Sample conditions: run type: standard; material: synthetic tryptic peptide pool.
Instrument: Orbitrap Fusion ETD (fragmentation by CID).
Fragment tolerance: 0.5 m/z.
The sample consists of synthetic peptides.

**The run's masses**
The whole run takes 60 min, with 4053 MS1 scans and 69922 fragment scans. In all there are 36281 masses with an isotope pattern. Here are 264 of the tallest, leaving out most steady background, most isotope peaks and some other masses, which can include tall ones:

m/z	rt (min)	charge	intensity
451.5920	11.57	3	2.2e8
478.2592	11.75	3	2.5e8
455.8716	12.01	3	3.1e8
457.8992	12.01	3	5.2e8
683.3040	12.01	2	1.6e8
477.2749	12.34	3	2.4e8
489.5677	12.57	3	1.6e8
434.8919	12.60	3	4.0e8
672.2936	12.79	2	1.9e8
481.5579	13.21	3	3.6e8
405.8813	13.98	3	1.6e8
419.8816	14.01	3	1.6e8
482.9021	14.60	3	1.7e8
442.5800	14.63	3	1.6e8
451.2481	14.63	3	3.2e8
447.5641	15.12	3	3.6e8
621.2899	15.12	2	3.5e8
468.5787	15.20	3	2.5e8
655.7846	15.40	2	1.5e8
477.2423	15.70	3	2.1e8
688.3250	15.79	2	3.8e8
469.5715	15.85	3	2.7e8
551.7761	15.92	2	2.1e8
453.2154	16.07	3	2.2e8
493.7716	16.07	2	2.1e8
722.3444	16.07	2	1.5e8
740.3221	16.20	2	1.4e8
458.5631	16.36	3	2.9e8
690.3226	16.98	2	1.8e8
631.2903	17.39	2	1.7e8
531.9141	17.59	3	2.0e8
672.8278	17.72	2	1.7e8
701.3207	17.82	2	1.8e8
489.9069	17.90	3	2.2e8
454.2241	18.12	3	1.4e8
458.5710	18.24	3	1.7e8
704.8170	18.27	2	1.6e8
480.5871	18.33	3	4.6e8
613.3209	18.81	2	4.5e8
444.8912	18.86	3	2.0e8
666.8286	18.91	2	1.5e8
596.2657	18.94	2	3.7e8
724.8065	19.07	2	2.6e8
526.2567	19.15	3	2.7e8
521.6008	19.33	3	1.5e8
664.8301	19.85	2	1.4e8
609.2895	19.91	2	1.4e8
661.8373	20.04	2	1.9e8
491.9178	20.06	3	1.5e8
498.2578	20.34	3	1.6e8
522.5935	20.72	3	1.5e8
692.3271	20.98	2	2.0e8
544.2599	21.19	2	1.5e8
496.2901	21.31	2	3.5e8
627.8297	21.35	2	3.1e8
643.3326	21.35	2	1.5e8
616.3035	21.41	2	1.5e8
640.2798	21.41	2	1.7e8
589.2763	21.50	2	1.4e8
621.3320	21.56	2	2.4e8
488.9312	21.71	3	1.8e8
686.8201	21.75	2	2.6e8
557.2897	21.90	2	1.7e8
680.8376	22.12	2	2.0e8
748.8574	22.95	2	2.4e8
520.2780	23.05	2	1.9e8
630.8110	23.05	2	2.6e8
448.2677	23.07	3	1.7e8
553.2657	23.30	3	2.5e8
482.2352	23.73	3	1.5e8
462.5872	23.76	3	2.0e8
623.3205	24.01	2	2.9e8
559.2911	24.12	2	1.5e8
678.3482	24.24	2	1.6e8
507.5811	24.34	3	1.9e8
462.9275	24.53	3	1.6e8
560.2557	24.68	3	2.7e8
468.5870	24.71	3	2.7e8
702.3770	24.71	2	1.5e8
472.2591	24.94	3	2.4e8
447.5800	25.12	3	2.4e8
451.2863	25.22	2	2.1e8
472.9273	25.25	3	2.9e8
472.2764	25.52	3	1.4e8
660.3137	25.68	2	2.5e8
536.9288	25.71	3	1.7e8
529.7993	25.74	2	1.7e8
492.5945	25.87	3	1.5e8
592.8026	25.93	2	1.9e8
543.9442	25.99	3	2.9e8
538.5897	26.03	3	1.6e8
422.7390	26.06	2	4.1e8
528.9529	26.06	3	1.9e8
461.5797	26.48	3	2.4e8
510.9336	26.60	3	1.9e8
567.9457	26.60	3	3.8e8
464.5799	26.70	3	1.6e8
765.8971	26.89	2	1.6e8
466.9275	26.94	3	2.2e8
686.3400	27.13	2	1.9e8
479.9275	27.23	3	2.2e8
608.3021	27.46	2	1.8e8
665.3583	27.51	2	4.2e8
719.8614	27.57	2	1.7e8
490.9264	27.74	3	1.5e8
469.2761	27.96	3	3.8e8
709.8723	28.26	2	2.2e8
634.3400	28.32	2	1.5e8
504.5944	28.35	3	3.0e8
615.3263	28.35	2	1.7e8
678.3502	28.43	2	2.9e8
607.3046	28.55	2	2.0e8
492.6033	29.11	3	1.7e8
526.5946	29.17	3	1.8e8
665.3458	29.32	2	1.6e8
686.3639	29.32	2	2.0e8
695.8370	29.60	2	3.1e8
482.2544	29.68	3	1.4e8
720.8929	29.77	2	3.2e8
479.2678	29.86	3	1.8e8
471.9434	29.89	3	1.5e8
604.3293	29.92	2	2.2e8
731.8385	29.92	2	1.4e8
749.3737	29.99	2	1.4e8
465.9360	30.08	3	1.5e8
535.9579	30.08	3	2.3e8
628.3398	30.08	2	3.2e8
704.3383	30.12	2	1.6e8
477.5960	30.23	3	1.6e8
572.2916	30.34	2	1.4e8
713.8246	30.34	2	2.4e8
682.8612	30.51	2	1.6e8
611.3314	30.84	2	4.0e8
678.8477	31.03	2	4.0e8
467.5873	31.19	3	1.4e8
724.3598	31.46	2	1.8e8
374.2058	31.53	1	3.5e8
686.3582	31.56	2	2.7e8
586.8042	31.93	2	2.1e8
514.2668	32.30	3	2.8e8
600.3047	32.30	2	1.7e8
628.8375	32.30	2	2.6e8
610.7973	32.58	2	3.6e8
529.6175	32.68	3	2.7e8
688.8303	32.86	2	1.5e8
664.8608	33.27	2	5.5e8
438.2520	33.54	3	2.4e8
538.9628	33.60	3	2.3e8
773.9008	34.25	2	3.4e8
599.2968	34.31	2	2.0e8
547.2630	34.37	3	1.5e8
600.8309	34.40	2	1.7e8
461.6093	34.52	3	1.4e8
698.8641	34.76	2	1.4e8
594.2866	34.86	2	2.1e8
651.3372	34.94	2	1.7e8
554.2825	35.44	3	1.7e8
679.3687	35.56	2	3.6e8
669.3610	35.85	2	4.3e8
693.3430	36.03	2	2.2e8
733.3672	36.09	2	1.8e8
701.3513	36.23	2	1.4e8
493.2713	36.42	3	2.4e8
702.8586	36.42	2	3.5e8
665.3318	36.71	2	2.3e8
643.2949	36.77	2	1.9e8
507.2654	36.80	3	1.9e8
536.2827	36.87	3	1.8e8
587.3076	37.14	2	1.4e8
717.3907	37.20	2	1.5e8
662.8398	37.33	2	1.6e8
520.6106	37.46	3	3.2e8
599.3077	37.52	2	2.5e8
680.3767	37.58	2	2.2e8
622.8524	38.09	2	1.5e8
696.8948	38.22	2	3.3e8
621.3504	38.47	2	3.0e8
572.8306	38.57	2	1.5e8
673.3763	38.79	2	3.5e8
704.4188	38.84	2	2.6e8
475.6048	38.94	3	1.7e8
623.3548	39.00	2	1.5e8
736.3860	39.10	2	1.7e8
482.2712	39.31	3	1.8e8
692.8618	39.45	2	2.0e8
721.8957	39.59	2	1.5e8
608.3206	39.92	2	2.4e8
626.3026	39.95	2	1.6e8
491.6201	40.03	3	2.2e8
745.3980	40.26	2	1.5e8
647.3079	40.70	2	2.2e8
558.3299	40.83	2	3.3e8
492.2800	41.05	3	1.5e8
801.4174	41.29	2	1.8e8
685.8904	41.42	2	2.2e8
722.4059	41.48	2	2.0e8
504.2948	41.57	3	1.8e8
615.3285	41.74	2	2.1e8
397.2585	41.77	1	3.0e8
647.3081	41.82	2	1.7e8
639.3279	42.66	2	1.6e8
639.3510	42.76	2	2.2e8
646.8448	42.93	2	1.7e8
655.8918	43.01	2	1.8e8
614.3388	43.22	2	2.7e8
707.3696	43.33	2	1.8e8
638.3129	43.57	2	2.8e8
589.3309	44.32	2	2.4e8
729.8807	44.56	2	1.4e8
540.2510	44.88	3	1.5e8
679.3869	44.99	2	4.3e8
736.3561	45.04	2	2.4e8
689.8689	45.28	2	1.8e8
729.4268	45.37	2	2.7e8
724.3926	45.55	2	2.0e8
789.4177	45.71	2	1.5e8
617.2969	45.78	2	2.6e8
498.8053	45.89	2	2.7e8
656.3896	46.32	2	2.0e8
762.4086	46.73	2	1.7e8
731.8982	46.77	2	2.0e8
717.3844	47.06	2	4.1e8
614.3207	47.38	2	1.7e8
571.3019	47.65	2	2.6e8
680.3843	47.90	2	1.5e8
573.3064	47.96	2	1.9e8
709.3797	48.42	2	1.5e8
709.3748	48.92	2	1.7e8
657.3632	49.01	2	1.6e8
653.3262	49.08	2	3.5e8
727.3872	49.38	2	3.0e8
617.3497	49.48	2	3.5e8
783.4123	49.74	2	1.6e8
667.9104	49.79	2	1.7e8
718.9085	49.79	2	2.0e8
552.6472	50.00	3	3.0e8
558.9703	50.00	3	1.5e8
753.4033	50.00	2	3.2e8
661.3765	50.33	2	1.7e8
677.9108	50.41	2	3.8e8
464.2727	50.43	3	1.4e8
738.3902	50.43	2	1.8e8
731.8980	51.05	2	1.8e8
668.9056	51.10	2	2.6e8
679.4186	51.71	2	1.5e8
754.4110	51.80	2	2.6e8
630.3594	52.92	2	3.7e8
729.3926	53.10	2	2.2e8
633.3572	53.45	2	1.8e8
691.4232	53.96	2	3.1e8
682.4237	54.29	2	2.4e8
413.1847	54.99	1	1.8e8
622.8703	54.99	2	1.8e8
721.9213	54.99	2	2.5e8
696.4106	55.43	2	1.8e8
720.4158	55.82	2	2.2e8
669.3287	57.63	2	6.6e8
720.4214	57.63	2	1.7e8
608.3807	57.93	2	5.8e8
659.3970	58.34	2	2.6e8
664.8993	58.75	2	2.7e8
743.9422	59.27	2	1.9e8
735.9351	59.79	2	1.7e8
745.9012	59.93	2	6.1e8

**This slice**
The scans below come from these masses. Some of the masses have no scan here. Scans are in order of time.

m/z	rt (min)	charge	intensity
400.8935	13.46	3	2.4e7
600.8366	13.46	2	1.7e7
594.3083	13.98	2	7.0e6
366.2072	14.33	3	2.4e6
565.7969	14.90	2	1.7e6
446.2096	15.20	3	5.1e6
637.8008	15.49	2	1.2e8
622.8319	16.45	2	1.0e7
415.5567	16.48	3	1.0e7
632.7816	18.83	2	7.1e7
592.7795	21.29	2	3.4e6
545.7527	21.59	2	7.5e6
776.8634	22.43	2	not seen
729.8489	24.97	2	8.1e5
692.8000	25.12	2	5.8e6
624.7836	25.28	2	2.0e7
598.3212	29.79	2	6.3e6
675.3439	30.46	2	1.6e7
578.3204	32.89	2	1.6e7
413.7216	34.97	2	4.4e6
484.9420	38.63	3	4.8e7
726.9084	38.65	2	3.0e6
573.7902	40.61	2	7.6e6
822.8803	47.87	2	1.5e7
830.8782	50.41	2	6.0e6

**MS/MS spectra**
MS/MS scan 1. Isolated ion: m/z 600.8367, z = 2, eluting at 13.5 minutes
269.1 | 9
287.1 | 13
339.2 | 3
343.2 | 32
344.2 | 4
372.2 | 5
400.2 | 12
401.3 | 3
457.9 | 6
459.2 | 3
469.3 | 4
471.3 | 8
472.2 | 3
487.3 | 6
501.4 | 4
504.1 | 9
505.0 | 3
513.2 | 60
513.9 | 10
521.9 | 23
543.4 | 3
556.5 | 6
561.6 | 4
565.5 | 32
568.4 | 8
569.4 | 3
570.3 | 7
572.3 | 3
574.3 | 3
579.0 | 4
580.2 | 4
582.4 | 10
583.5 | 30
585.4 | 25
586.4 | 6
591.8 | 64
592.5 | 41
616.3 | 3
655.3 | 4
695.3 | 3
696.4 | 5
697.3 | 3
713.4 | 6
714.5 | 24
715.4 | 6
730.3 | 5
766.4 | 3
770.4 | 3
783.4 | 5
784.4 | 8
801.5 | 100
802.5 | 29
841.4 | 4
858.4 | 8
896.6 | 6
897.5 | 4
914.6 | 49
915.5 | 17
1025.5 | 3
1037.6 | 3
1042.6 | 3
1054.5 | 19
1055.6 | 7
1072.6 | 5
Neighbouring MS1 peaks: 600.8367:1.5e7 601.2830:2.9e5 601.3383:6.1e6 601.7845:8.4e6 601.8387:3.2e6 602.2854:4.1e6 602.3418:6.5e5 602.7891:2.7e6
Possible peptides:
- ASQLSENKPVK | very strong
Fragment annotation: 343.2 -> y3 | 471.3 -> y4 | 585.4 -> y5 | 714.5 -> y6 | 801.5 -> y7 | 914.6 -> y8 | 457.9 -> y8^2+ | 1042.6 -> y9 | 521.9 -> y9^2+ | 565.5 -> y10^2+ | 287.1 -> b3 | 400.2 -> b4 | 487.3 -> b5 | 616.3 -> b6 | 730.3 -> b7 | 858.4 -> b8 | 1054.5 -> b10 | 568.4 -> y5-17 | 696.4 -> y6-18 | 783.4 -> y7-18 | 784.4 -> y7-17 | 896.6 -> y8-18 | 269.1 -> b3-18 | 469.3 -> b5-18 | 713.4 -> b7-17 | 841.4 -> b8-17 | 1037.6 -> b10-17 | 372.2 -> a4 | 591.8 -> p-18^2+ | 472.2 -> y4 iso1 | 569.4 -> y5-17 iso1 | 586.4 -> y5 iso1 | 715.4 -> y6 iso1 | 802.5 -> y7 iso1 | 915.5 -> y8 iso1 | 1055.6 -> b10 iso1

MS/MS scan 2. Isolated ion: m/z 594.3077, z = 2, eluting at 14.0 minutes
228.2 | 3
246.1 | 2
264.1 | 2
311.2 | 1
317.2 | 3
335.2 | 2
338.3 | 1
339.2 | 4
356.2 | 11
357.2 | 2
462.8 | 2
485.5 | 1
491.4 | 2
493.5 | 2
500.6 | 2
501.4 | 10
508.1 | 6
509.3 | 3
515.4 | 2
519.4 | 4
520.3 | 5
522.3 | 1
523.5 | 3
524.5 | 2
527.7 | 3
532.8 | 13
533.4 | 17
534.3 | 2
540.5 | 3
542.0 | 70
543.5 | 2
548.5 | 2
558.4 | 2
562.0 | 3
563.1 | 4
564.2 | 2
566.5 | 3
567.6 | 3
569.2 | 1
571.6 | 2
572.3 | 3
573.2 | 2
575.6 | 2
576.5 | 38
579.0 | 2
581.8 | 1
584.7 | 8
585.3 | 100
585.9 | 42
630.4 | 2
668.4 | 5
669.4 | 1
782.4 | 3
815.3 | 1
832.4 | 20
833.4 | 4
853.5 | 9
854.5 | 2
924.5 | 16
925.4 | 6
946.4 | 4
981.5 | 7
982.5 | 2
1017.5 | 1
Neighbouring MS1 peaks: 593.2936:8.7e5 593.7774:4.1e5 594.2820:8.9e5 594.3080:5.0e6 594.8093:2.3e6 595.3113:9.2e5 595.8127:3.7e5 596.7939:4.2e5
Possible peptides:
- KLNPSQNAAGTS | very strong
Fragment annotation: 264.1 -> y3 | 335.2 -> y4 | 520.3 -> y6 | 832.4 -> y9 | 946.4 -> y10 | 356.2 -> b3 | 668.4 -> b6 | 782.4 -> b7 | 853.5 -> b8 | 924.5 -> b9 | 981.5 -> b10 | 542.0 -> b11^2+ | 246.1 -> y3-18 | 317.2 -> y4-18 | 339.2 -> b3-17 | 532.8 -> b11-18^2+ | 585.3 -> p-18^2+ | 357.2 -> b3 iso1 | 669.4 -> b6 iso1 | 833.4 -> y9 iso1 | 854.5 -> b8 iso1 | 925.4 -> b9 iso1 | 982.5 -> b10 iso1

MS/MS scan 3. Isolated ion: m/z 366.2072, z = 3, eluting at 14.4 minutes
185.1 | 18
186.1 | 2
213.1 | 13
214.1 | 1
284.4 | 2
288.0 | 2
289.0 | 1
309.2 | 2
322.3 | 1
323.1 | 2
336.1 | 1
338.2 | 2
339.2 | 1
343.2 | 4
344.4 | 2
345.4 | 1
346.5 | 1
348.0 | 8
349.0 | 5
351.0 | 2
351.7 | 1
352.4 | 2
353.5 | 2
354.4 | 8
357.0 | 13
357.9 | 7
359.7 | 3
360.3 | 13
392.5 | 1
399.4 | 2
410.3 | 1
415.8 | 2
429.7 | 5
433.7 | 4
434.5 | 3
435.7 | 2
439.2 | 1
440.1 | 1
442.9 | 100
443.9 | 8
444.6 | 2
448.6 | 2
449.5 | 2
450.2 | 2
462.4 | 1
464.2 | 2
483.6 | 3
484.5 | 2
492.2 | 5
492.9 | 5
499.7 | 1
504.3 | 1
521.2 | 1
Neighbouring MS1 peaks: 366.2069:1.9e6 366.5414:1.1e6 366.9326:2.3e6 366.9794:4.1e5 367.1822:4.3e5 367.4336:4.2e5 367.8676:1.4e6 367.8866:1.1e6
Possible peptides:
- LVSTESHPVK | very strong
Fragment annotation: 343.2 -> y3 | 284.4 -> y5^2+ | 442.9 -> y8^2+ | 213.1 -> b2 | 185.1 -> a2 | 360.3 -> p-18^3+

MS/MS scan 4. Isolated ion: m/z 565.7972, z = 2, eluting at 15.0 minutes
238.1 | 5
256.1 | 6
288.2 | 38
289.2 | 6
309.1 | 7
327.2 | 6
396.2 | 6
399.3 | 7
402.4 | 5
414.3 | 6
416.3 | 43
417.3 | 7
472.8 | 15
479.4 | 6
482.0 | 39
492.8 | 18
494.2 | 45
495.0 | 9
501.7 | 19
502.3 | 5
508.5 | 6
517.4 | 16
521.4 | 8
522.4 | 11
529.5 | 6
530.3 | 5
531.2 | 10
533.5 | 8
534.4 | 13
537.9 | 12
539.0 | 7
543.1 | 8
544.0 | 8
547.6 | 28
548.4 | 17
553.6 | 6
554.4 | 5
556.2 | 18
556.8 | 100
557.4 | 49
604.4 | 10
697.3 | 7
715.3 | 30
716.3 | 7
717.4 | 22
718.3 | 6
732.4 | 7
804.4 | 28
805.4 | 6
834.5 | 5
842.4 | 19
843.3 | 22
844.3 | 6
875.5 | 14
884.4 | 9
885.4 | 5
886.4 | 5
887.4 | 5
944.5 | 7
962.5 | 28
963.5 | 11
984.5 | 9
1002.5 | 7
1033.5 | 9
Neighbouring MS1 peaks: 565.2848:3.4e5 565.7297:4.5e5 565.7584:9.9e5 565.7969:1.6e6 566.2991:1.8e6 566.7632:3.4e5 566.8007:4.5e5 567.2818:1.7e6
Possible peptides:
- PASASGEDLRK | very strong
Fragment annotation: 416.3 -> y3 | 531.2 -> y4 | 717.4 -> y6 | 804.4 -> y7 | 875.5 -> y8 | 962.5 -> y9 | 482.0 -> y9^2+ | 1033.5 -> y10 | 517.4 -> y10^2+ | 256.1 -> b3 | 327.2 -> b4 | 414.3 -> b5 | 715.3 -> b8 | 984.5 -> b10 | 492.8 -> b10^2+ | 399.3 -> y3-17 | 944.5 -> y9-18 | 472.8 -> y9-18^2+ | 238.1 -> b3-18 | 309.1 -> b4-18 | 396.2 -> b5-18 | 697.3 -> b8-18 | 556.8 -> p-18^2+ | 417.3 -> y3 iso1 | 716.3 -> b8 iso1 | 718.3 -> y6 iso1 | 805.4 -> y7 iso1 | 963.5 -> y9 iso1

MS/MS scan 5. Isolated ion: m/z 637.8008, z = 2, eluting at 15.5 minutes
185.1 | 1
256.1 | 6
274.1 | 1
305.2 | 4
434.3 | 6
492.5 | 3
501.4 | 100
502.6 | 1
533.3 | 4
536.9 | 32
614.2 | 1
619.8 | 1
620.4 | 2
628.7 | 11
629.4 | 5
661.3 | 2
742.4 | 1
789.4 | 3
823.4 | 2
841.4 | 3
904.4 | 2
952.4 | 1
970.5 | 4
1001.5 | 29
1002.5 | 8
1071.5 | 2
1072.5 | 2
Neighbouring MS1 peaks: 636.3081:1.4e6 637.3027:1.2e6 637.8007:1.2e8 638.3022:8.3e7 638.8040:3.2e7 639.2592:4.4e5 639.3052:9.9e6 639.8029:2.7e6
Possible peptides:
- DSAPDQQVETGK | very strong
Fragment annotation: 305.2 -> y3 | 434.3 -> y4 | 533.3 -> y5 | 661.3 -> y6 | 789.4 -> y7 | 1001.5 -> y9 | 501.4 -> y9^2+ | 536.9 -> y10^2+ | 614.2 -> b6 | 742.4 -> b7 | 841.4 -> b8 | 970.5 -> b9 | 1071.5 -> b10 | 492.5 -> y9-18^2+ | 185.1 -> b2-18 | 256.1 -> b3-18 | 823.4 -> b8-18 | 952.4 -> b9-18 | 628.7 -> p-18^2+ | 1002.5 -> y9 iso1

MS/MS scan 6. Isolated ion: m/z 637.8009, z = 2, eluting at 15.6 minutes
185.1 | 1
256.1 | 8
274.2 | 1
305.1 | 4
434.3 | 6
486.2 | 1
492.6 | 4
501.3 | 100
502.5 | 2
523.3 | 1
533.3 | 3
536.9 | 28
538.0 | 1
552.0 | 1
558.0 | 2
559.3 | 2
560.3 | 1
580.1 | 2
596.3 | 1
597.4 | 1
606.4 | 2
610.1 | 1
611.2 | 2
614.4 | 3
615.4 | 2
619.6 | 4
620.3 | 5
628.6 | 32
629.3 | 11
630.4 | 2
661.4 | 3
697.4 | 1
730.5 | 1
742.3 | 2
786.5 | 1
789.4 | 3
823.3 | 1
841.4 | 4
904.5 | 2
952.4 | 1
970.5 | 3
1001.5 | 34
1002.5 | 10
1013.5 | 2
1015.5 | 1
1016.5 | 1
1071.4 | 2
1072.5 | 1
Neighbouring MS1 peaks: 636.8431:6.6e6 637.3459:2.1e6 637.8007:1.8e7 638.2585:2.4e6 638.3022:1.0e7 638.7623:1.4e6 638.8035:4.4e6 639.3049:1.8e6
The same precursor as scan 5 and at about the same time. The peaks in common include that scan's y3, y4, y5, y6, y7, y9, y9^2+ and y10^2+.
Possible peptides:
- DSAPDQQVETGK | very strong
Fragment annotation: 305.1 -> y3 | 434.3 -> y4 | 533.3 -> y5 | 661.4 -> y6 | 789.4 -> y7 | 1001.5 -> y9 | 501.3 -> y9^2+ | 536.9 -> y10^2+ | 614.4 -> b6 | 841.4 -> b8 | 970.5 -> b9 | 1071.4 -> b10 | 256.1 -> b3-18 | 628.6 -> p-18^2+ | 1002.5 -> y9 iso1 | 1072.5 -> b10 iso1

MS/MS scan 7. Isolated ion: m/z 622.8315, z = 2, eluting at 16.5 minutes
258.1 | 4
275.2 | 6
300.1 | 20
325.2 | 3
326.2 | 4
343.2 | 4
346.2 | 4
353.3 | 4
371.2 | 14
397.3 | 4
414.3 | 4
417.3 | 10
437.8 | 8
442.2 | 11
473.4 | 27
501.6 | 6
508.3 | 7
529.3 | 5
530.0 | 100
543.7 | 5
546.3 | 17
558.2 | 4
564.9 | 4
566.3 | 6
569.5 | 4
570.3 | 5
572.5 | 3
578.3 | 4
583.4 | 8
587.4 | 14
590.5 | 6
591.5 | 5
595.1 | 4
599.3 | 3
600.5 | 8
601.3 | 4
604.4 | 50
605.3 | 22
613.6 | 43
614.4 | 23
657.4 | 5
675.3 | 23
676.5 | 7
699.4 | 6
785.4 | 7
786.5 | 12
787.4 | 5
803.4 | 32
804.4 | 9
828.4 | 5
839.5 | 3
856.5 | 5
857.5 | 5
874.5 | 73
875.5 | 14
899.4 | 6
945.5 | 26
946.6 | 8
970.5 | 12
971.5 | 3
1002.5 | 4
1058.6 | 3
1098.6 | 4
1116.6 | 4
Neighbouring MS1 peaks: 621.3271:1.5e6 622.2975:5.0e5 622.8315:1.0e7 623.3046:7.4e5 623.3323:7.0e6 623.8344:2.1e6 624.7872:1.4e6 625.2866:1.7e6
Possible peptides:
- ADLAAQEEAAKK | very strong
Fragment annotation: 275.2 -> y2 | 346.2 -> y3 | 417.3 -> y4 | 546.3 -> y5 | 675.3 -> y6 | 803.4 -> y7 | 874.5 -> y8 | 437.8 -> y8^2+ | 945.5 -> y9 | 473.4 -> y9^2+ | 1058.6 -> y10 | 530.0 -> y10^2+ | 587.4 -> y11^2+ | 300.1 -> b3 | 371.2 -> b4 | 442.2 -> b5 | 570.3 -> b6 | 699.4 -> b7 | 828.4 -> b8 | 899.4 -> b9 | 970.5 -> b10 | 1098.6 -> b11 | 258.1 -> y2-17 | 529.3 -> y5-17 | 657.4 -> y6-18 | 785.4 -> y7-18 | 786.5 -> y7-17 | 856.5 -> y8-18 | 353.3 -> b4-18 | 343.2 -> a4 | 414.3 -> a5 | 613.6 -> p-18^2+ | 676.5 -> y6 iso1 | 787.4 -> y7-17 iso1 | 804.4 -> y7 iso1 | 875.5 -> y8 iso1 | 946.6 -> y9 iso1 | 971.5 -> b10 iso1

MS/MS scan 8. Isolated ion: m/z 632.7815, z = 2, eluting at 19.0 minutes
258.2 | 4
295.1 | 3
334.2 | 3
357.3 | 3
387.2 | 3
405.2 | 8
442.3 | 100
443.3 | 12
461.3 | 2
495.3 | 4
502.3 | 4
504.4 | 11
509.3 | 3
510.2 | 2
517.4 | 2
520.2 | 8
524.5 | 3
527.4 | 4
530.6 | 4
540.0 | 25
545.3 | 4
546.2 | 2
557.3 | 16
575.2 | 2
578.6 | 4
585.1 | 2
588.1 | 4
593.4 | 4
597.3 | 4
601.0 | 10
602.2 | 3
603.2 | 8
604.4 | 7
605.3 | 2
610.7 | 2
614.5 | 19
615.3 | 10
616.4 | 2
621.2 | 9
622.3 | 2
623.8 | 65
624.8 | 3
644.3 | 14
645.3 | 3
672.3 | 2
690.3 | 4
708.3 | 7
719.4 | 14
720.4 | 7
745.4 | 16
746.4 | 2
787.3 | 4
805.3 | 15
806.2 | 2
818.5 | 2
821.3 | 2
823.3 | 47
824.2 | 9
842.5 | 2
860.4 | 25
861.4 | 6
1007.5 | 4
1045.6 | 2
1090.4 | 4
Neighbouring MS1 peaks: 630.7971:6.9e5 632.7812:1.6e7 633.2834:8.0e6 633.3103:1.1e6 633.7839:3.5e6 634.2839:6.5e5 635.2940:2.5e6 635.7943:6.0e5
Possible peptides:
- ADAM(+15.99)DTSDRPGL | moderate
- ADAM(+15.99)DTSDPRGL | very weak
Two adjacent residues could be the other way round.
Fragment annotation for the first candidate: 442.3 -> y4 | 557.3 -> y5 | 644.3 -> y6 | 745.4 -> y7 | 860.4 -> y8 | 1007.5 -> y9 | 504.4 -> y9^2+ | 540.0 -> y10^2+ | 597.3 -> y11^2+ | 258.2 -> b3 | 405.2 -> b4 | 520.2 -> b5 | 621.2 -> b6 | 708.3 -> b7 | 823.3 -> b8 | 842.5 -> y8-18 | 387.2 -> b4-18 | 502.3 -> b5-18 | 603.2 -> b6-18 | 690.3 -> b7-18 | 805.3 -> b8-18 | 623.8 -> p-18^2+ | 443.3 -> y4 iso1 | 622.3 -> b6 iso1 | 645.3 -> y6 iso1 | 746.4 -> y7 iso1 | 806.2 -> b8-18 iso1 | 824.2 -> b8 iso1 | 861.4 -> y8 iso1

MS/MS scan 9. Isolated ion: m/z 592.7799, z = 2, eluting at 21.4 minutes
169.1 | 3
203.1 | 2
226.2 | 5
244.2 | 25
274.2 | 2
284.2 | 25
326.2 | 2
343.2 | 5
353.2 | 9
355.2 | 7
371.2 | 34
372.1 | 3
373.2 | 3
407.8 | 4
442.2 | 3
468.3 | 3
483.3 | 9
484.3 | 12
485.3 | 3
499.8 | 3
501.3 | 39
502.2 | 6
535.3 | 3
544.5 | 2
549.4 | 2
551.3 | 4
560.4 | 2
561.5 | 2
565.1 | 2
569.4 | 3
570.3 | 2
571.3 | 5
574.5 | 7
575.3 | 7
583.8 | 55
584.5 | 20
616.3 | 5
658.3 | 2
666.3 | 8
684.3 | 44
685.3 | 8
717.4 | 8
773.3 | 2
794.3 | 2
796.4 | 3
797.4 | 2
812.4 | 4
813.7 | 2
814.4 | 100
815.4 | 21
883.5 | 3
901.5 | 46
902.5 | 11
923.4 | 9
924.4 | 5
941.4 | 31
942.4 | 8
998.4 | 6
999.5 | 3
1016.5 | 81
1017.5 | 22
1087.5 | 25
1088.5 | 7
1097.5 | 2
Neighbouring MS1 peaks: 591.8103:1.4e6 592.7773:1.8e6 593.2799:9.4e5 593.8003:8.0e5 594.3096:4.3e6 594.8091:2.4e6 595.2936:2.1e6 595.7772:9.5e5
Possible peptides:
- PADSPTDQEPK | very strong
Fragment annotation: 244.2 -> y2 | 373.2 -> y3 | 501.3 -> y4 | 616.3 -> y5 | 717.4 -> y6 | 814.4 -> y7 | 407.8 -> y7^2+ | 901.5 -> y8 | 1016.5 -> y9 | 1087.5 -> y10 | 169.1 -> b2 | 284.2 -> b3 | 371.2 -> b4 | 468.3 -> b5 | 569.4 -> b6 | 684.3 -> b7 | 812.4 -> b8 | 941.4 -> b9 | 226.2 -> y2-18 | 355.2 -> y3-18 | 483.3 -> y4-18 | 484.3 -> y4-17 | 796.4 -> y7-18 | 883.5 -> y8-18 | 998.4 -> y9-18 | 353.2 -> b4-18 | 551.3 -> b6-18 | 666.3 -> b7-18 | 794.3 -> b8-18 | 923.4 -> b9-18 | 343.2 -> a4 | 583.8 -> p-18^2+ | 372.1 -> b4 iso1 | 485.3 -> y4-17 iso1 | 502.2 -> y4 iso1 | 685.3 -> b7 iso1 | 815.4 -> y7 iso1 | 902.5 -> y8 iso1 | 942.4 -> b9 iso1 | 1017.5 -> y9 iso1 | 1088.5 -> y10 iso1

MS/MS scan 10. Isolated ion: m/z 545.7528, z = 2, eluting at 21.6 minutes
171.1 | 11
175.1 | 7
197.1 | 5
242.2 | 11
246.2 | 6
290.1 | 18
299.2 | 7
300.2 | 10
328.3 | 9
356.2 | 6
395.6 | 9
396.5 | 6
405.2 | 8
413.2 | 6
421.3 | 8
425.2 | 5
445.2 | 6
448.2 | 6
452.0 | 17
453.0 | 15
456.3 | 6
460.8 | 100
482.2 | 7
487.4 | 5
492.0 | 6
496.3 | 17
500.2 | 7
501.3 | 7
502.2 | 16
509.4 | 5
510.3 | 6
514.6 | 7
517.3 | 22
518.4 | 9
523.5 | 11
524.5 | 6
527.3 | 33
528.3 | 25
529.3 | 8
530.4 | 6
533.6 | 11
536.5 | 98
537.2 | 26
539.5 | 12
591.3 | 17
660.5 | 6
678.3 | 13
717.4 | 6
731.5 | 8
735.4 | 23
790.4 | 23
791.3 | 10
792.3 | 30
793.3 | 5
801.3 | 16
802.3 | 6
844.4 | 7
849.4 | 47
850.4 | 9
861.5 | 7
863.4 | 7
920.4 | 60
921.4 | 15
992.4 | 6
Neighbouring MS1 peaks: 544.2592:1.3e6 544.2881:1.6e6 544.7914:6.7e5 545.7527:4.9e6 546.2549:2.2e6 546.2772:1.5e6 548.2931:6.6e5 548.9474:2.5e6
Possible peptides:
- VAAGGGSWDDR | very strong
Fragment annotation: 175.1 -> y1 | 290.1 -> y2 | 405.2 -> y3 | 591.3 -> y4 | 678.3 -> y5 | 735.4 -> y6 | 792.3 -> y7 | 849.4 -> y8 | 425.2 -> y8^2+ | 920.4 -> y9 | 460.8 -> y9^2+ | 496.3 -> y10^2+ | 171.1 -> b2 | 242.2 -> b3 | 299.2 -> b4 | 356.2 -> b5 | 413.2 -> b6 | 500.2 -> b7 | 801.3 -> b9 | 717.4 -> y6-18 | 482.2 -> b7-18 | 536.5 -> p-18^2+ | 793.3 -> y7 iso1 | 802.3 -> b9 iso1 | 850.4 -> y8 iso1 | 921.4 -> y9 iso1

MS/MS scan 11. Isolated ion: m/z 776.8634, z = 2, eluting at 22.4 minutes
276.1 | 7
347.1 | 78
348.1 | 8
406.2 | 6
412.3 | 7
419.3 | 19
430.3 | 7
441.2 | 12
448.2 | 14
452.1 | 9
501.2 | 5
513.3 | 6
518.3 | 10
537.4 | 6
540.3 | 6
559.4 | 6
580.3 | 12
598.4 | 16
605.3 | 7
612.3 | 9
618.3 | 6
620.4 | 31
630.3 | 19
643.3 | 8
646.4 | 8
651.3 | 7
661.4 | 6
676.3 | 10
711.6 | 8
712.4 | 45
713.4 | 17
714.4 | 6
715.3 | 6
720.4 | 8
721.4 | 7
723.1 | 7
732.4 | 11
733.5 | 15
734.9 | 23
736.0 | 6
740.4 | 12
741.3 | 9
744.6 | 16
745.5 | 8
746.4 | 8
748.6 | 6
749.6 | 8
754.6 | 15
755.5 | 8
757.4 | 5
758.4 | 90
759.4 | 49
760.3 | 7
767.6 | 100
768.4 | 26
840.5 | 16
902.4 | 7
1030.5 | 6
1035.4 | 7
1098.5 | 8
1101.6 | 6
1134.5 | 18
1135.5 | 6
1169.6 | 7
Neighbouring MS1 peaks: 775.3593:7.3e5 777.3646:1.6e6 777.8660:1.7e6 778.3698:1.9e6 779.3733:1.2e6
Possible peptides:
- (+26.02)-M(+15.99)YDAQQQQVGTNK | weak
Fragment annotation: 419.3 -> y4 | 518.3 -> y5 | 646.4 -> y6 | 902.4 -> y8 | 1030.5 -> y9 | 1101.6 -> y10 | 452.1 -> b3 | 651.3 -> b5 | 1035.4 -> b8 | 1134.5 -> b9 | 501.2 -> y5-17 | 757.4 -> y7-17 | 767.6 -> p-18^2+ | 1135.5 -> b9 iso1

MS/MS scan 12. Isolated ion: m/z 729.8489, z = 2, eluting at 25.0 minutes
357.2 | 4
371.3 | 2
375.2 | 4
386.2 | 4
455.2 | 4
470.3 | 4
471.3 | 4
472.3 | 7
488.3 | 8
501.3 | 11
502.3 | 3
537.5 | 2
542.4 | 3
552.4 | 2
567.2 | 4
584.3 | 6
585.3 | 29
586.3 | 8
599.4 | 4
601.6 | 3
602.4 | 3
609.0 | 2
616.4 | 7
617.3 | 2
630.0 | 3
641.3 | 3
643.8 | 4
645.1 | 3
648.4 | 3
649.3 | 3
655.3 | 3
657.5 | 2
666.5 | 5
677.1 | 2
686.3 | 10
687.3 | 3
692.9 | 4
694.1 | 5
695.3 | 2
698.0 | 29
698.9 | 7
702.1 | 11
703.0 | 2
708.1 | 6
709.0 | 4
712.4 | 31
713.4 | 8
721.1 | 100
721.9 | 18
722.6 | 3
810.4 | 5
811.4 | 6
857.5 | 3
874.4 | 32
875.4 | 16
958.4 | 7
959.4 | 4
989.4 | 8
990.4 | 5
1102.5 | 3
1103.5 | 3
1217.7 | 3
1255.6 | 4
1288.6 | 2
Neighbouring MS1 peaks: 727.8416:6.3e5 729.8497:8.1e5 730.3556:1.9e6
Possible peptides:
- (+42.01)-KADLDPEM(+15.99)PAEGK | strong
Fragment annotation: 501.3 -> y5 | 648.4 -> y6 | 874.4 -> y8 | 989.4 -> y9 | 1102.5 -> y10 | 1217.7 -> y11 | 1288.6 -> y12 | 357.2 -> b3 | 470.3 -> b4 | 585.3 -> b5 | 811.4 -> b7 | 958.4 -> b8 | 1255.6 -> b11 | 386.2 -> y4-18 | 567.2 -> b5-18 | 721.1 -> p-18^2+ | 502.3 -> y5 iso1 | 586.3 -> b5 iso1 | 875.4 -> y8 iso1 | 959.4 -> b8 iso1 | 990.4 -> y9 iso1

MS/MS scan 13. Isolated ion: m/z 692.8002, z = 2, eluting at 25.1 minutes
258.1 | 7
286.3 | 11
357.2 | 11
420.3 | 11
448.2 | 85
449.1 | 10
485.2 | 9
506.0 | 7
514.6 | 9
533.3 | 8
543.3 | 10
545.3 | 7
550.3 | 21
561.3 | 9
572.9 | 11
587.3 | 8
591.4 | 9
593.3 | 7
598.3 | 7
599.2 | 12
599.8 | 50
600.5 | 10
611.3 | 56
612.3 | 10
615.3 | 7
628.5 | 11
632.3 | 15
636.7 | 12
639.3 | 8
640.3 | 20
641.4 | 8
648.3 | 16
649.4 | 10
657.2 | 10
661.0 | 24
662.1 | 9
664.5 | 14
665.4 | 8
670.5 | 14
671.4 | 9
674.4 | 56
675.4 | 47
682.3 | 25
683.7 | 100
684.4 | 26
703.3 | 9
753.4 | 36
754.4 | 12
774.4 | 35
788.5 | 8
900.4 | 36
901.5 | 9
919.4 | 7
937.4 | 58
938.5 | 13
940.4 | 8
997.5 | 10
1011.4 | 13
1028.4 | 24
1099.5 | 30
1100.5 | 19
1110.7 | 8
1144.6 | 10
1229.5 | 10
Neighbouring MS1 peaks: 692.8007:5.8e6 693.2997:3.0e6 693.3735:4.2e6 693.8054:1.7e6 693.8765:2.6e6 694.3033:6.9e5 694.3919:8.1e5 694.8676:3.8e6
Possible peptides:
- GEVAQM(+15.99)AAYYEH | very strong
Fragment annotation: 448.2 -> y3 | 611.3 -> y4 | 682.3 -> y5 | 753.4 -> y6 | 900.4 -> y7 | 1028.4 -> y8 | 1099.5 -> y9 | 550.3 -> y9^2+ | 599.8 -> y10^2+ | 664.5 -> y11^2+ | 286.3 -> b3 | 357.2 -> b4 | 485.2 -> b5 | 632.3 -> b6 | 703.3 -> b7 | 774.4 -> b8 | 937.4 -> b9 | 1229.5 -> b11 | 593.3 -> y4-18 | 1011.4 -> y8-17 | 506.0 -> y8-18^2+ | 615.3 -> b6-17 | 919.4 -> b9-18 | 258.1 -> a3 | 683.7 -> p-18^2+ | 449.1 -> y3 iso1 | 612.3 -> y4 iso1 | 754.4 -> y6 iso1 | 901.5 -> y7 iso1 | 938.5 -> b9 iso1

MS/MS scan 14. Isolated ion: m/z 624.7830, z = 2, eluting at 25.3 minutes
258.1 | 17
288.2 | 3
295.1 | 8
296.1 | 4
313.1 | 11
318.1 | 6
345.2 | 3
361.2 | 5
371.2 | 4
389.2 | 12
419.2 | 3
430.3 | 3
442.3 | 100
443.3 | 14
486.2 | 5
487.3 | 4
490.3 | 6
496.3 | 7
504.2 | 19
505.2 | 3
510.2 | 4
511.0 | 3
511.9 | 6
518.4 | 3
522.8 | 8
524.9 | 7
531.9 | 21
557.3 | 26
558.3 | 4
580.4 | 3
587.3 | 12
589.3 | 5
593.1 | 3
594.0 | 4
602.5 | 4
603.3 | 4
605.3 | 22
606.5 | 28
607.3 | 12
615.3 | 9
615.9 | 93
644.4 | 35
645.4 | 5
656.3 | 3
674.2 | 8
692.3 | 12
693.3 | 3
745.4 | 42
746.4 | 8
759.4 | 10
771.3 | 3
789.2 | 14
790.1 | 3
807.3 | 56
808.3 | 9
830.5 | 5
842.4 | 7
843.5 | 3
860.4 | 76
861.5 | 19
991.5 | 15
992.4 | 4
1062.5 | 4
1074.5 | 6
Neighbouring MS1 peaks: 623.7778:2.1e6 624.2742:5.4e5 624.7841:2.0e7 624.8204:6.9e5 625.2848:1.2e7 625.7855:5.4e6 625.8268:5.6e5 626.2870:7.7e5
Possible peptides:
- ADAMDTSDRPGL | moderate
- ADAMDTSDPRGL | very weak
Two adjacent residues could be the other way round.
Fragment annotation for the first candidate: 442.3 -> y4 | 557.3 -> y5 | 644.4 -> y6 | 745.4 -> y7 | 860.4 -> y8 | 991.5 -> y9 | 496.3 -> y9^2+ | 1062.5 -> y10 | 531.9 -> y10^2+ | 589.3 -> y11^2+ | 258.1 -> b3 | 389.2 -> b4 | 504.2 -> b5 | 605.3 -> b6 | 692.3 -> b7 | 807.3 -> b8 | 842.4 -> y8-18 | 371.2 -> b4-18 | 486.2 -> b5-18 | 587.3 -> b6-18 | 674.2 -> b7-18 | 789.2 -> b8-18 | 361.2 -> a4 | 615.9 -> p-18^2+ | 443.3 -> y4 iso1 | 505.2 -> b5 iso1 | 558.3 -> y5 iso1 | 645.4 -> y6 iso1 | 693.3 -> b7 iso1 | 746.4 -> y7 iso1 | 790.1 -> b8-18 iso1 | 808.3 -> b8 iso1 | 843.5 -> y8-18 iso1 | 861.5 -> y8 iso1 | 992.4 -> y9 iso1

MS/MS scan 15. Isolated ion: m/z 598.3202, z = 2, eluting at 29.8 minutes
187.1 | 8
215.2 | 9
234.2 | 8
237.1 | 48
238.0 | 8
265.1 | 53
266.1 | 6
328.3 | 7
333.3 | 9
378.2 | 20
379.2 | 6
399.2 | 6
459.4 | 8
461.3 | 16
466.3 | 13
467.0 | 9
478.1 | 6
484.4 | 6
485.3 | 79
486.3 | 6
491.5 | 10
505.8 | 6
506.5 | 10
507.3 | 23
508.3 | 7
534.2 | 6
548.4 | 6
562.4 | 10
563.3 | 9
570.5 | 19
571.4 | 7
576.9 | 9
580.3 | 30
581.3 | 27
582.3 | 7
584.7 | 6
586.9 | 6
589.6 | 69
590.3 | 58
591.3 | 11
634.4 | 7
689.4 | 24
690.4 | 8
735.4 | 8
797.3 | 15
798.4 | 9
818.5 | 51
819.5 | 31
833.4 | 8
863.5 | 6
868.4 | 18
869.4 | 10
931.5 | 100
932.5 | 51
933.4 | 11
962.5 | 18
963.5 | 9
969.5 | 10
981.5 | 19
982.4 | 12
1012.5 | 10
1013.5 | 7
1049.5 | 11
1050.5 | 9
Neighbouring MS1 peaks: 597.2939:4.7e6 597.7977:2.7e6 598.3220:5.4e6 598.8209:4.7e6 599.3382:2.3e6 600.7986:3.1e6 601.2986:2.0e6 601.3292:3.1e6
Possible peptides:
- TYIEVEQVSK | very strong
Fragment annotation: 234.2 -> y2 | 333.3 -> y3 | 461.3 -> y4 | 590.3 -> y5 | 689.4 -> y6 | 818.5 -> y7 | 931.5 -> y8 | 466.3 -> y8^2+ | 265.1 -> b2 | 378.2 -> b3 | 507.3 -> b4 | 735.4 -> b6 | 863.5 -> b7 | 962.5 -> b8 | 1049.5 -> b9 | 237.1 -> a2 | 589.6 -> p-18^2+ | 379.2 -> b3 iso1 | 508.3 -> b4 iso1 | 591.3 -> y5 iso1 | 690.4 -> y6 iso1 | 819.5 -> y7 iso1 | 932.5 -> y8 iso1 | 963.5 -> b8 iso1 | 1050.5 -> b9 iso1

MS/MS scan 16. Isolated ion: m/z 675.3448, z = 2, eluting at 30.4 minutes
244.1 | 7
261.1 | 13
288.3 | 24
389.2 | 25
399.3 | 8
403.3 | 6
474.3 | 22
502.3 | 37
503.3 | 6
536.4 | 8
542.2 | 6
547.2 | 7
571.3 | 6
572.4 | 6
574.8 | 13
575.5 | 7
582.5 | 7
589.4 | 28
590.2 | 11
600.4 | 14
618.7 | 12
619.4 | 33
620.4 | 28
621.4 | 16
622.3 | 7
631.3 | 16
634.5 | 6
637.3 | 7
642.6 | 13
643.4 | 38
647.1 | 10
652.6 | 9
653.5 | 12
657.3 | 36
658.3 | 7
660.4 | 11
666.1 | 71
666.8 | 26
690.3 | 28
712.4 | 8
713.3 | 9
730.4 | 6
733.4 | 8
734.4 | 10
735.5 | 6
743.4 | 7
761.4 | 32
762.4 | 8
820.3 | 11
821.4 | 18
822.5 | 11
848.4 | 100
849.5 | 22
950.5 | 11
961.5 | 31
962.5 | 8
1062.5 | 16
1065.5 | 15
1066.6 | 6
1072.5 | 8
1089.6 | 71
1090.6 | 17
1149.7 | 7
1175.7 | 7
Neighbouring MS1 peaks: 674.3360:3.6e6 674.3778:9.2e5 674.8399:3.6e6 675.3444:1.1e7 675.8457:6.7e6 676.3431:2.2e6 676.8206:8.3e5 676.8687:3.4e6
Possible peptides:
- IM(+15.99)QISATDADIR | very strong
Fragment annotation: 288.3 -> y2 | 403.3 -> y3 | 474.3 -> y4 | 690.3 -> y6 | 761.4 -> y7 | 848.4 -> y8 | 961.5 -> y9 | 1089.6 -> y10 | 618.7 -> y11^2+ | 261.1 -> b2 | 389.2 -> b3 | 502.3 -> b4 | 660.4 -> b6 | 1062.5 -> b10 | 1175.7 -> b11 | 1072.5 -> y10-17 | 536.4 -> y10-18^2+ | 244.1 -> b2-17 | 572.4 -> b5-17 | 733.4 -> a7 | 589.4 -> y5 or b5 | 666.1 -> p-18^2+ | 503.3 -> b4 iso1 | 762.4 -> y7 iso1 | 849.5 -> y8 iso1 | 962.5 -> y9 iso1 | 1090.6 -> y10 iso1

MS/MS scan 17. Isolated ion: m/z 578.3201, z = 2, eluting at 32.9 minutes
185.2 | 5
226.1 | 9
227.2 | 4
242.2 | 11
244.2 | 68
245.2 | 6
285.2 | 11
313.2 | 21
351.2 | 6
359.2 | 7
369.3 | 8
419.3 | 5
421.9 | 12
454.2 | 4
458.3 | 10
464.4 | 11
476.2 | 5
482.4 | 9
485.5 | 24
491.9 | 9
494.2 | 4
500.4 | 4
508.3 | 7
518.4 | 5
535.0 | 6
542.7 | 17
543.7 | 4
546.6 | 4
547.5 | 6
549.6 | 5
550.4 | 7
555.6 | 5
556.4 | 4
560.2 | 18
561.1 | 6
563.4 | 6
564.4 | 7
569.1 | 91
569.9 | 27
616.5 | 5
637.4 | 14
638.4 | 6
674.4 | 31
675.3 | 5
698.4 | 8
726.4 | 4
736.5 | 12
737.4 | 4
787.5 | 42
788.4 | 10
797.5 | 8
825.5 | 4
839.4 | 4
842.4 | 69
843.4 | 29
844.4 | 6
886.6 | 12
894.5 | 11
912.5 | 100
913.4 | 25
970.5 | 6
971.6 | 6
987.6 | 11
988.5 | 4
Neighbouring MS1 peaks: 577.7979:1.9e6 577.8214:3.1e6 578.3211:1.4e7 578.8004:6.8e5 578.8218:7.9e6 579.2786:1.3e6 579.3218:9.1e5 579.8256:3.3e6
Possible peptides:
- APTVLTDVDPK | very strong
Fragment annotation: 244.2 -> y2 | 359.2 -> y3 | 458.3 -> y4 | 674.4 -> y6 | 787.5 -> y7 | 886.6 -> y8 | 987.6 -> y9 | 542.7 -> y10^2+ | 369.3 -> b4 | 482.4 -> b5 | 698.4 -> b7 | 797.5 -> b8 | 912.5 -> b9 | 226.1 -> y2-18 | 970.5 -> y9-17 | 485.5 -> y9-18^2+ | 351.2 -> b4-18 | 464.4 -> b5-18 | 894.5 -> b9-18 | 242.2 -> a3 | 569.1 -> p-18^2+ | 675.3 -> y6 iso1 | 788.4 -> y7 iso1 | 913.4 -> b9 iso1 | 988.5 -> y9 iso1

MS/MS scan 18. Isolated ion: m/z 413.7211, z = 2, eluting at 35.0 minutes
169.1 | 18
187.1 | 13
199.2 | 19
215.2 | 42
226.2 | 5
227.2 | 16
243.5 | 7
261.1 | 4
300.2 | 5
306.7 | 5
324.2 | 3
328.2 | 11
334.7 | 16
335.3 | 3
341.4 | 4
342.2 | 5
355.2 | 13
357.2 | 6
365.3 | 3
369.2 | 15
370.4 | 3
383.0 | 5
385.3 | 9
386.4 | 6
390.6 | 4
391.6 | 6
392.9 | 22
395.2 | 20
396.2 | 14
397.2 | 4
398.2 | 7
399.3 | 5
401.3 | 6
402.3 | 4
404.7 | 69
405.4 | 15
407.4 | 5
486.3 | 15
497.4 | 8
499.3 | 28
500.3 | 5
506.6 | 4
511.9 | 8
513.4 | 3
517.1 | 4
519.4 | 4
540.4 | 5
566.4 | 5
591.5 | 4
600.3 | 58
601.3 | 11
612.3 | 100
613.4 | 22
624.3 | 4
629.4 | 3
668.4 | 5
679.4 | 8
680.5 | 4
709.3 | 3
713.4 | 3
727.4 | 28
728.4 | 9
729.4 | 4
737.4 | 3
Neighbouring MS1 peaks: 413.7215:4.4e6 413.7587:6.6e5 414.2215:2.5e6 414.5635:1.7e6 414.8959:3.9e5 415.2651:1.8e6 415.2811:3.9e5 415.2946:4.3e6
Possible peptides:
- VDLTHLE | very strong
Fragment annotation: 261.1 -> y2 | 398.2 -> y3 | 499.3 -> y4 | 612.3 -> y5 | 727.4 -> y6 | 215.2 -> b2 | 328.2 -> b3 | 566.4 -> b5 | 679.4 -> b6 | 709.3 -> y6-18 | 355.2 -> y6-18^2+ | 187.1 -> a2 | 300.2 -> a3 | 401.3 -> a4 | 404.7 -> p-18^2+ | 500.3 -> y4 iso1 | 613.4 -> y5 iso1 | 680.5 -> b6 iso1 | 728.4 -> y6 iso1

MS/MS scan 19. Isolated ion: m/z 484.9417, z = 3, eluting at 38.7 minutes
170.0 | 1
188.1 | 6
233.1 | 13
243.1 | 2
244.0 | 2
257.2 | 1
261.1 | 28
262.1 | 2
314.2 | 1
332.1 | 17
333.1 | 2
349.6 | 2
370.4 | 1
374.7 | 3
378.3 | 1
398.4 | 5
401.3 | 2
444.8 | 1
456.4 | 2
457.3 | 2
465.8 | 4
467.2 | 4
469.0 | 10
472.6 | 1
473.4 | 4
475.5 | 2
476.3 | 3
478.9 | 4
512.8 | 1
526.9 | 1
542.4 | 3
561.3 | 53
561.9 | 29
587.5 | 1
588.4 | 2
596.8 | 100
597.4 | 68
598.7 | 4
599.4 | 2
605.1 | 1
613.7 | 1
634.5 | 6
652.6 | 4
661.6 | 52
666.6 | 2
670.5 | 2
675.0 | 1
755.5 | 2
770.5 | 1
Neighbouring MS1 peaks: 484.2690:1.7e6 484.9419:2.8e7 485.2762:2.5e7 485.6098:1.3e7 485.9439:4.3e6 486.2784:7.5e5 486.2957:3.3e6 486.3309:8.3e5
Possible peptides:
- MEAPLRPAADILR | very strong
Fragment annotation: 401.3 -> y3 | 456.4 -> y8^2+ | 561.3 -> y10^2+ | 596.8 -> y11^2+ | 661.6 -> y12^2+ | 261.1 -> b2 | 332.1 -> b3 | 542.4 -> b5 | 469.0 -> b9^2+ | 652.6 -> y12-18^2+ | 233.1 -> a2

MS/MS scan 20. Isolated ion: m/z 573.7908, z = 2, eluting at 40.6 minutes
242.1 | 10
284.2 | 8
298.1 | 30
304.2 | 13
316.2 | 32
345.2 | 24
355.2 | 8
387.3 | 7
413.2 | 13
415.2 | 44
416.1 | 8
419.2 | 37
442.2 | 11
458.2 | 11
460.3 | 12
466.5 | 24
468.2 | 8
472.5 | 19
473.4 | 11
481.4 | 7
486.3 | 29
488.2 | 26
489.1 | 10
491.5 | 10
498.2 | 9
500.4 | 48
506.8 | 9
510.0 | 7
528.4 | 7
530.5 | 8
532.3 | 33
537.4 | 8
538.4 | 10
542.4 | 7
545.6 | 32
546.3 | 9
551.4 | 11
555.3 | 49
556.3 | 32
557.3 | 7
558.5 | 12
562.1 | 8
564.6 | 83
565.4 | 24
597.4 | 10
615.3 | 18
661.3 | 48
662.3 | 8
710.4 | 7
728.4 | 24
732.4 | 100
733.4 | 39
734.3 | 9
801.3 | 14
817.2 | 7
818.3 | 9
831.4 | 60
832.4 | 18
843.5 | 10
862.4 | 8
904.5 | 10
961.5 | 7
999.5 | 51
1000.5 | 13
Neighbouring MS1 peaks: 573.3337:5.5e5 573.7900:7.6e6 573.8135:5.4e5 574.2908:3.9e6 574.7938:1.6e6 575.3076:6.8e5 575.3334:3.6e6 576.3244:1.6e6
Possible peptides:
- DSIVAELDRE | very strong
Fragment annotation: 304.2 -> y2 | 419.2 -> y3 | 532.3 -> y4 | 661.3 -> y5 | 732.4 -> y6 | 831.4 -> y7 | 316.2 -> b3 | 415.2 -> b4 | 486.3 -> b5 | 615.3 -> b6 | 728.4 -> b7 | 843.5 -> b8 | 999.5 -> b9 | 500.4 -> b9^2+ | 298.1 -> b3-18 | 468.2 -> b5-18 | 597.4 -> b6-18 | 710.4 -> b7-18 | 387.3 -> a4 | 458.2 -> a5 | 564.6 -> p-18^2+ | 416.1 -> b4 iso1 | 662.3 -> y5 iso1 | 733.4 -> y6 iso1 | 832.4 -> y7 iso1 | 1000.5 -> b9 iso1

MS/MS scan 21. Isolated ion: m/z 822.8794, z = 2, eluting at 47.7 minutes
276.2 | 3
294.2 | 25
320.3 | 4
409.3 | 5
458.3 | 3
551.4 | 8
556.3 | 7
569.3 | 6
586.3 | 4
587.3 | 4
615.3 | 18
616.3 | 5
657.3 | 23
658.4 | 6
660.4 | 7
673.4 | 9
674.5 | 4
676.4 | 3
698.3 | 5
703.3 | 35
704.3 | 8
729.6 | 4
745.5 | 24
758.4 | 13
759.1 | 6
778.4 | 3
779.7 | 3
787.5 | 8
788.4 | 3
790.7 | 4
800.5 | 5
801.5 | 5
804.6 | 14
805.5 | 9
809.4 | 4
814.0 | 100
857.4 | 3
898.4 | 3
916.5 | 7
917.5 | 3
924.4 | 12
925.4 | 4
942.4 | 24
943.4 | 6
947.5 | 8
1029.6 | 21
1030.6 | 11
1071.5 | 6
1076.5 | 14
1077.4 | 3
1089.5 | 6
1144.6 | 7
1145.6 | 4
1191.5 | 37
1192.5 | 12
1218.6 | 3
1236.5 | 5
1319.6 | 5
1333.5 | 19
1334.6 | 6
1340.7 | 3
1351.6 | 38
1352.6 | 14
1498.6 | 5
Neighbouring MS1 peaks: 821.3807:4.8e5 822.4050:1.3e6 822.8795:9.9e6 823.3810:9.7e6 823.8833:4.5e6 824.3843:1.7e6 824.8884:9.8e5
Possible peptides:
- (+26.02)-EGLKDEEDFFDFK | moderate
Fragment annotation: 294.2 -> y2 | 409.3 -> y3 | 556.3 -> y4 | 703.3 -> y5 | 947.5 -> y7 | 1076.5 -> y8 | 1191.5 -> y9 | 1319.6 -> y10 | 660.4 -> y10^2+ | 745.5 -> y12^2+ | 569.3 -> b5 | 698.3 -> b6 | 942.4 -> b8 | 1089.5 -> b9 | 1236.5 -> b10 | 1351.6 -> b11 | 1498.6 -> b12 | 276.2 -> y2-18 | 551.4 -> b5-18 | 809.4 -> b7-18 | 924.4 -> b8-18 | 1071.5 -> b9-18 | 1218.6 -> b10-18 | 1333.5 -> b11-18 | 814.0 -> p-18^2+ | 704.3 -> y5 iso1 | 943.4 -> b8 iso1 | 1077.4 -> y8 iso1 | 1192.5 -> y9 iso1 | 1352.6 -> b11 iso1

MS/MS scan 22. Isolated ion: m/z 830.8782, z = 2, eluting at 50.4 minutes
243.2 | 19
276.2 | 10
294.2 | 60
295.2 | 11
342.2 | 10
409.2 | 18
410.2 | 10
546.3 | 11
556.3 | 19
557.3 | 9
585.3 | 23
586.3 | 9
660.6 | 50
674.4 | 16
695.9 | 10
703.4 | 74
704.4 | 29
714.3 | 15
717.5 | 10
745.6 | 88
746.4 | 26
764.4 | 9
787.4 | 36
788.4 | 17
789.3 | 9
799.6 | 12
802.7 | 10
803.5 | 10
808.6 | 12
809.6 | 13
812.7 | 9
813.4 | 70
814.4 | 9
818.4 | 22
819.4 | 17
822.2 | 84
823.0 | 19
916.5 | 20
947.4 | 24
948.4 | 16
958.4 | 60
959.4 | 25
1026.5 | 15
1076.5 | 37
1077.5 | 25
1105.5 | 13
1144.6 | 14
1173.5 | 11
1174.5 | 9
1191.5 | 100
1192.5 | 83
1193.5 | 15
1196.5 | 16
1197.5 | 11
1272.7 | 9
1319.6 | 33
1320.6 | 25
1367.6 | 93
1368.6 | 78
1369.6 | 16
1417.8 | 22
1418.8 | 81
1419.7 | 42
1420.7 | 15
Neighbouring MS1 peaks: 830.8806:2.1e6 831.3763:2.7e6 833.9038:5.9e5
Possible peptides:
- (+42.01)-EGLKDEEDFFDFK | strong
Fragment annotation: 294.2 -> y2 | 409.2 -> y3 | 556.3 -> y4 | 703.4 -> y5 | 818.4 -> y6 | 947.4 -> y7 | 1076.5 -> y8 | 1191.5 -> y9 | 1319.6 -> y10 | 660.6 -> y10^2+ | 745.6 -> y12^2+ | 342.2 -> b3 | 585.3 -> b5 | 714.3 -> b6 | 958.4 -> b8 | 1105.5 -> b9 | 1367.6 -> b11 | 276.2 -> y2-18 | 1173.5 -> y9-18 | 822.2 -> p-18^2+ | 586.3 -> b5 iso1 | 704.4 -> y5 iso1 | 948.4 -> y7 iso1 | 959.4 -> b8 iso1 | 1077.5 -> y8 iso1 | 1192.5 -> y9 iso1 | 1320.6 -> y10 iso1 | 1368.6 -> b11 iso1

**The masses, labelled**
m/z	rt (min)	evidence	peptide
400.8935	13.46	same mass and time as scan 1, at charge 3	ASQLSENKPVK
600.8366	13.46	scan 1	ASQLSENKPVK
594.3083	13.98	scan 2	KLNPSQNAAGTS
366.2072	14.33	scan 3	LVSTESHPVK
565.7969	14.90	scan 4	PASASGEDLRK
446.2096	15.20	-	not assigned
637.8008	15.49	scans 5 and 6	DSAPDQQVETGK
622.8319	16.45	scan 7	ADLAAQEEAAKK
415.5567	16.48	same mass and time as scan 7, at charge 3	ADLAAQEEAAKK
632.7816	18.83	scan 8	ADAM(+15.99)DTSDRPGL (uncertain)
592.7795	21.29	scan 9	PADSPTDQEPK
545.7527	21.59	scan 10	VAAGGGSWDDR
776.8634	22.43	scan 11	(+26.02)-M(+15.99)YDAQQQQVGTNK (uncertain)
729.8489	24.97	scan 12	(+42.01)-KADLDPEM(+15.99)PAEGK
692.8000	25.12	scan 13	GEVAQM(+15.99)AAYYEH
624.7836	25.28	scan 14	ADAMDTSDRPGL (uncertain)
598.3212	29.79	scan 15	TYIEVEQVSK
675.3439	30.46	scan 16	IM(+15.99)QISATDADIR
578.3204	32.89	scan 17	APTVLTDVDPK
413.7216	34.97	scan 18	VDLTHLE
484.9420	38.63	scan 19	MEAPLRPAADILR
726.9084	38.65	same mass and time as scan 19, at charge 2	MEAPLRPAADILR
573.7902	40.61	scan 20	DSIVAELDRE
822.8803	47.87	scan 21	(+26.02)-EGLKDEEDFFDFK (uncertain)
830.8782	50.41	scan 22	(+42.01)-EGLKDEEDFFDFK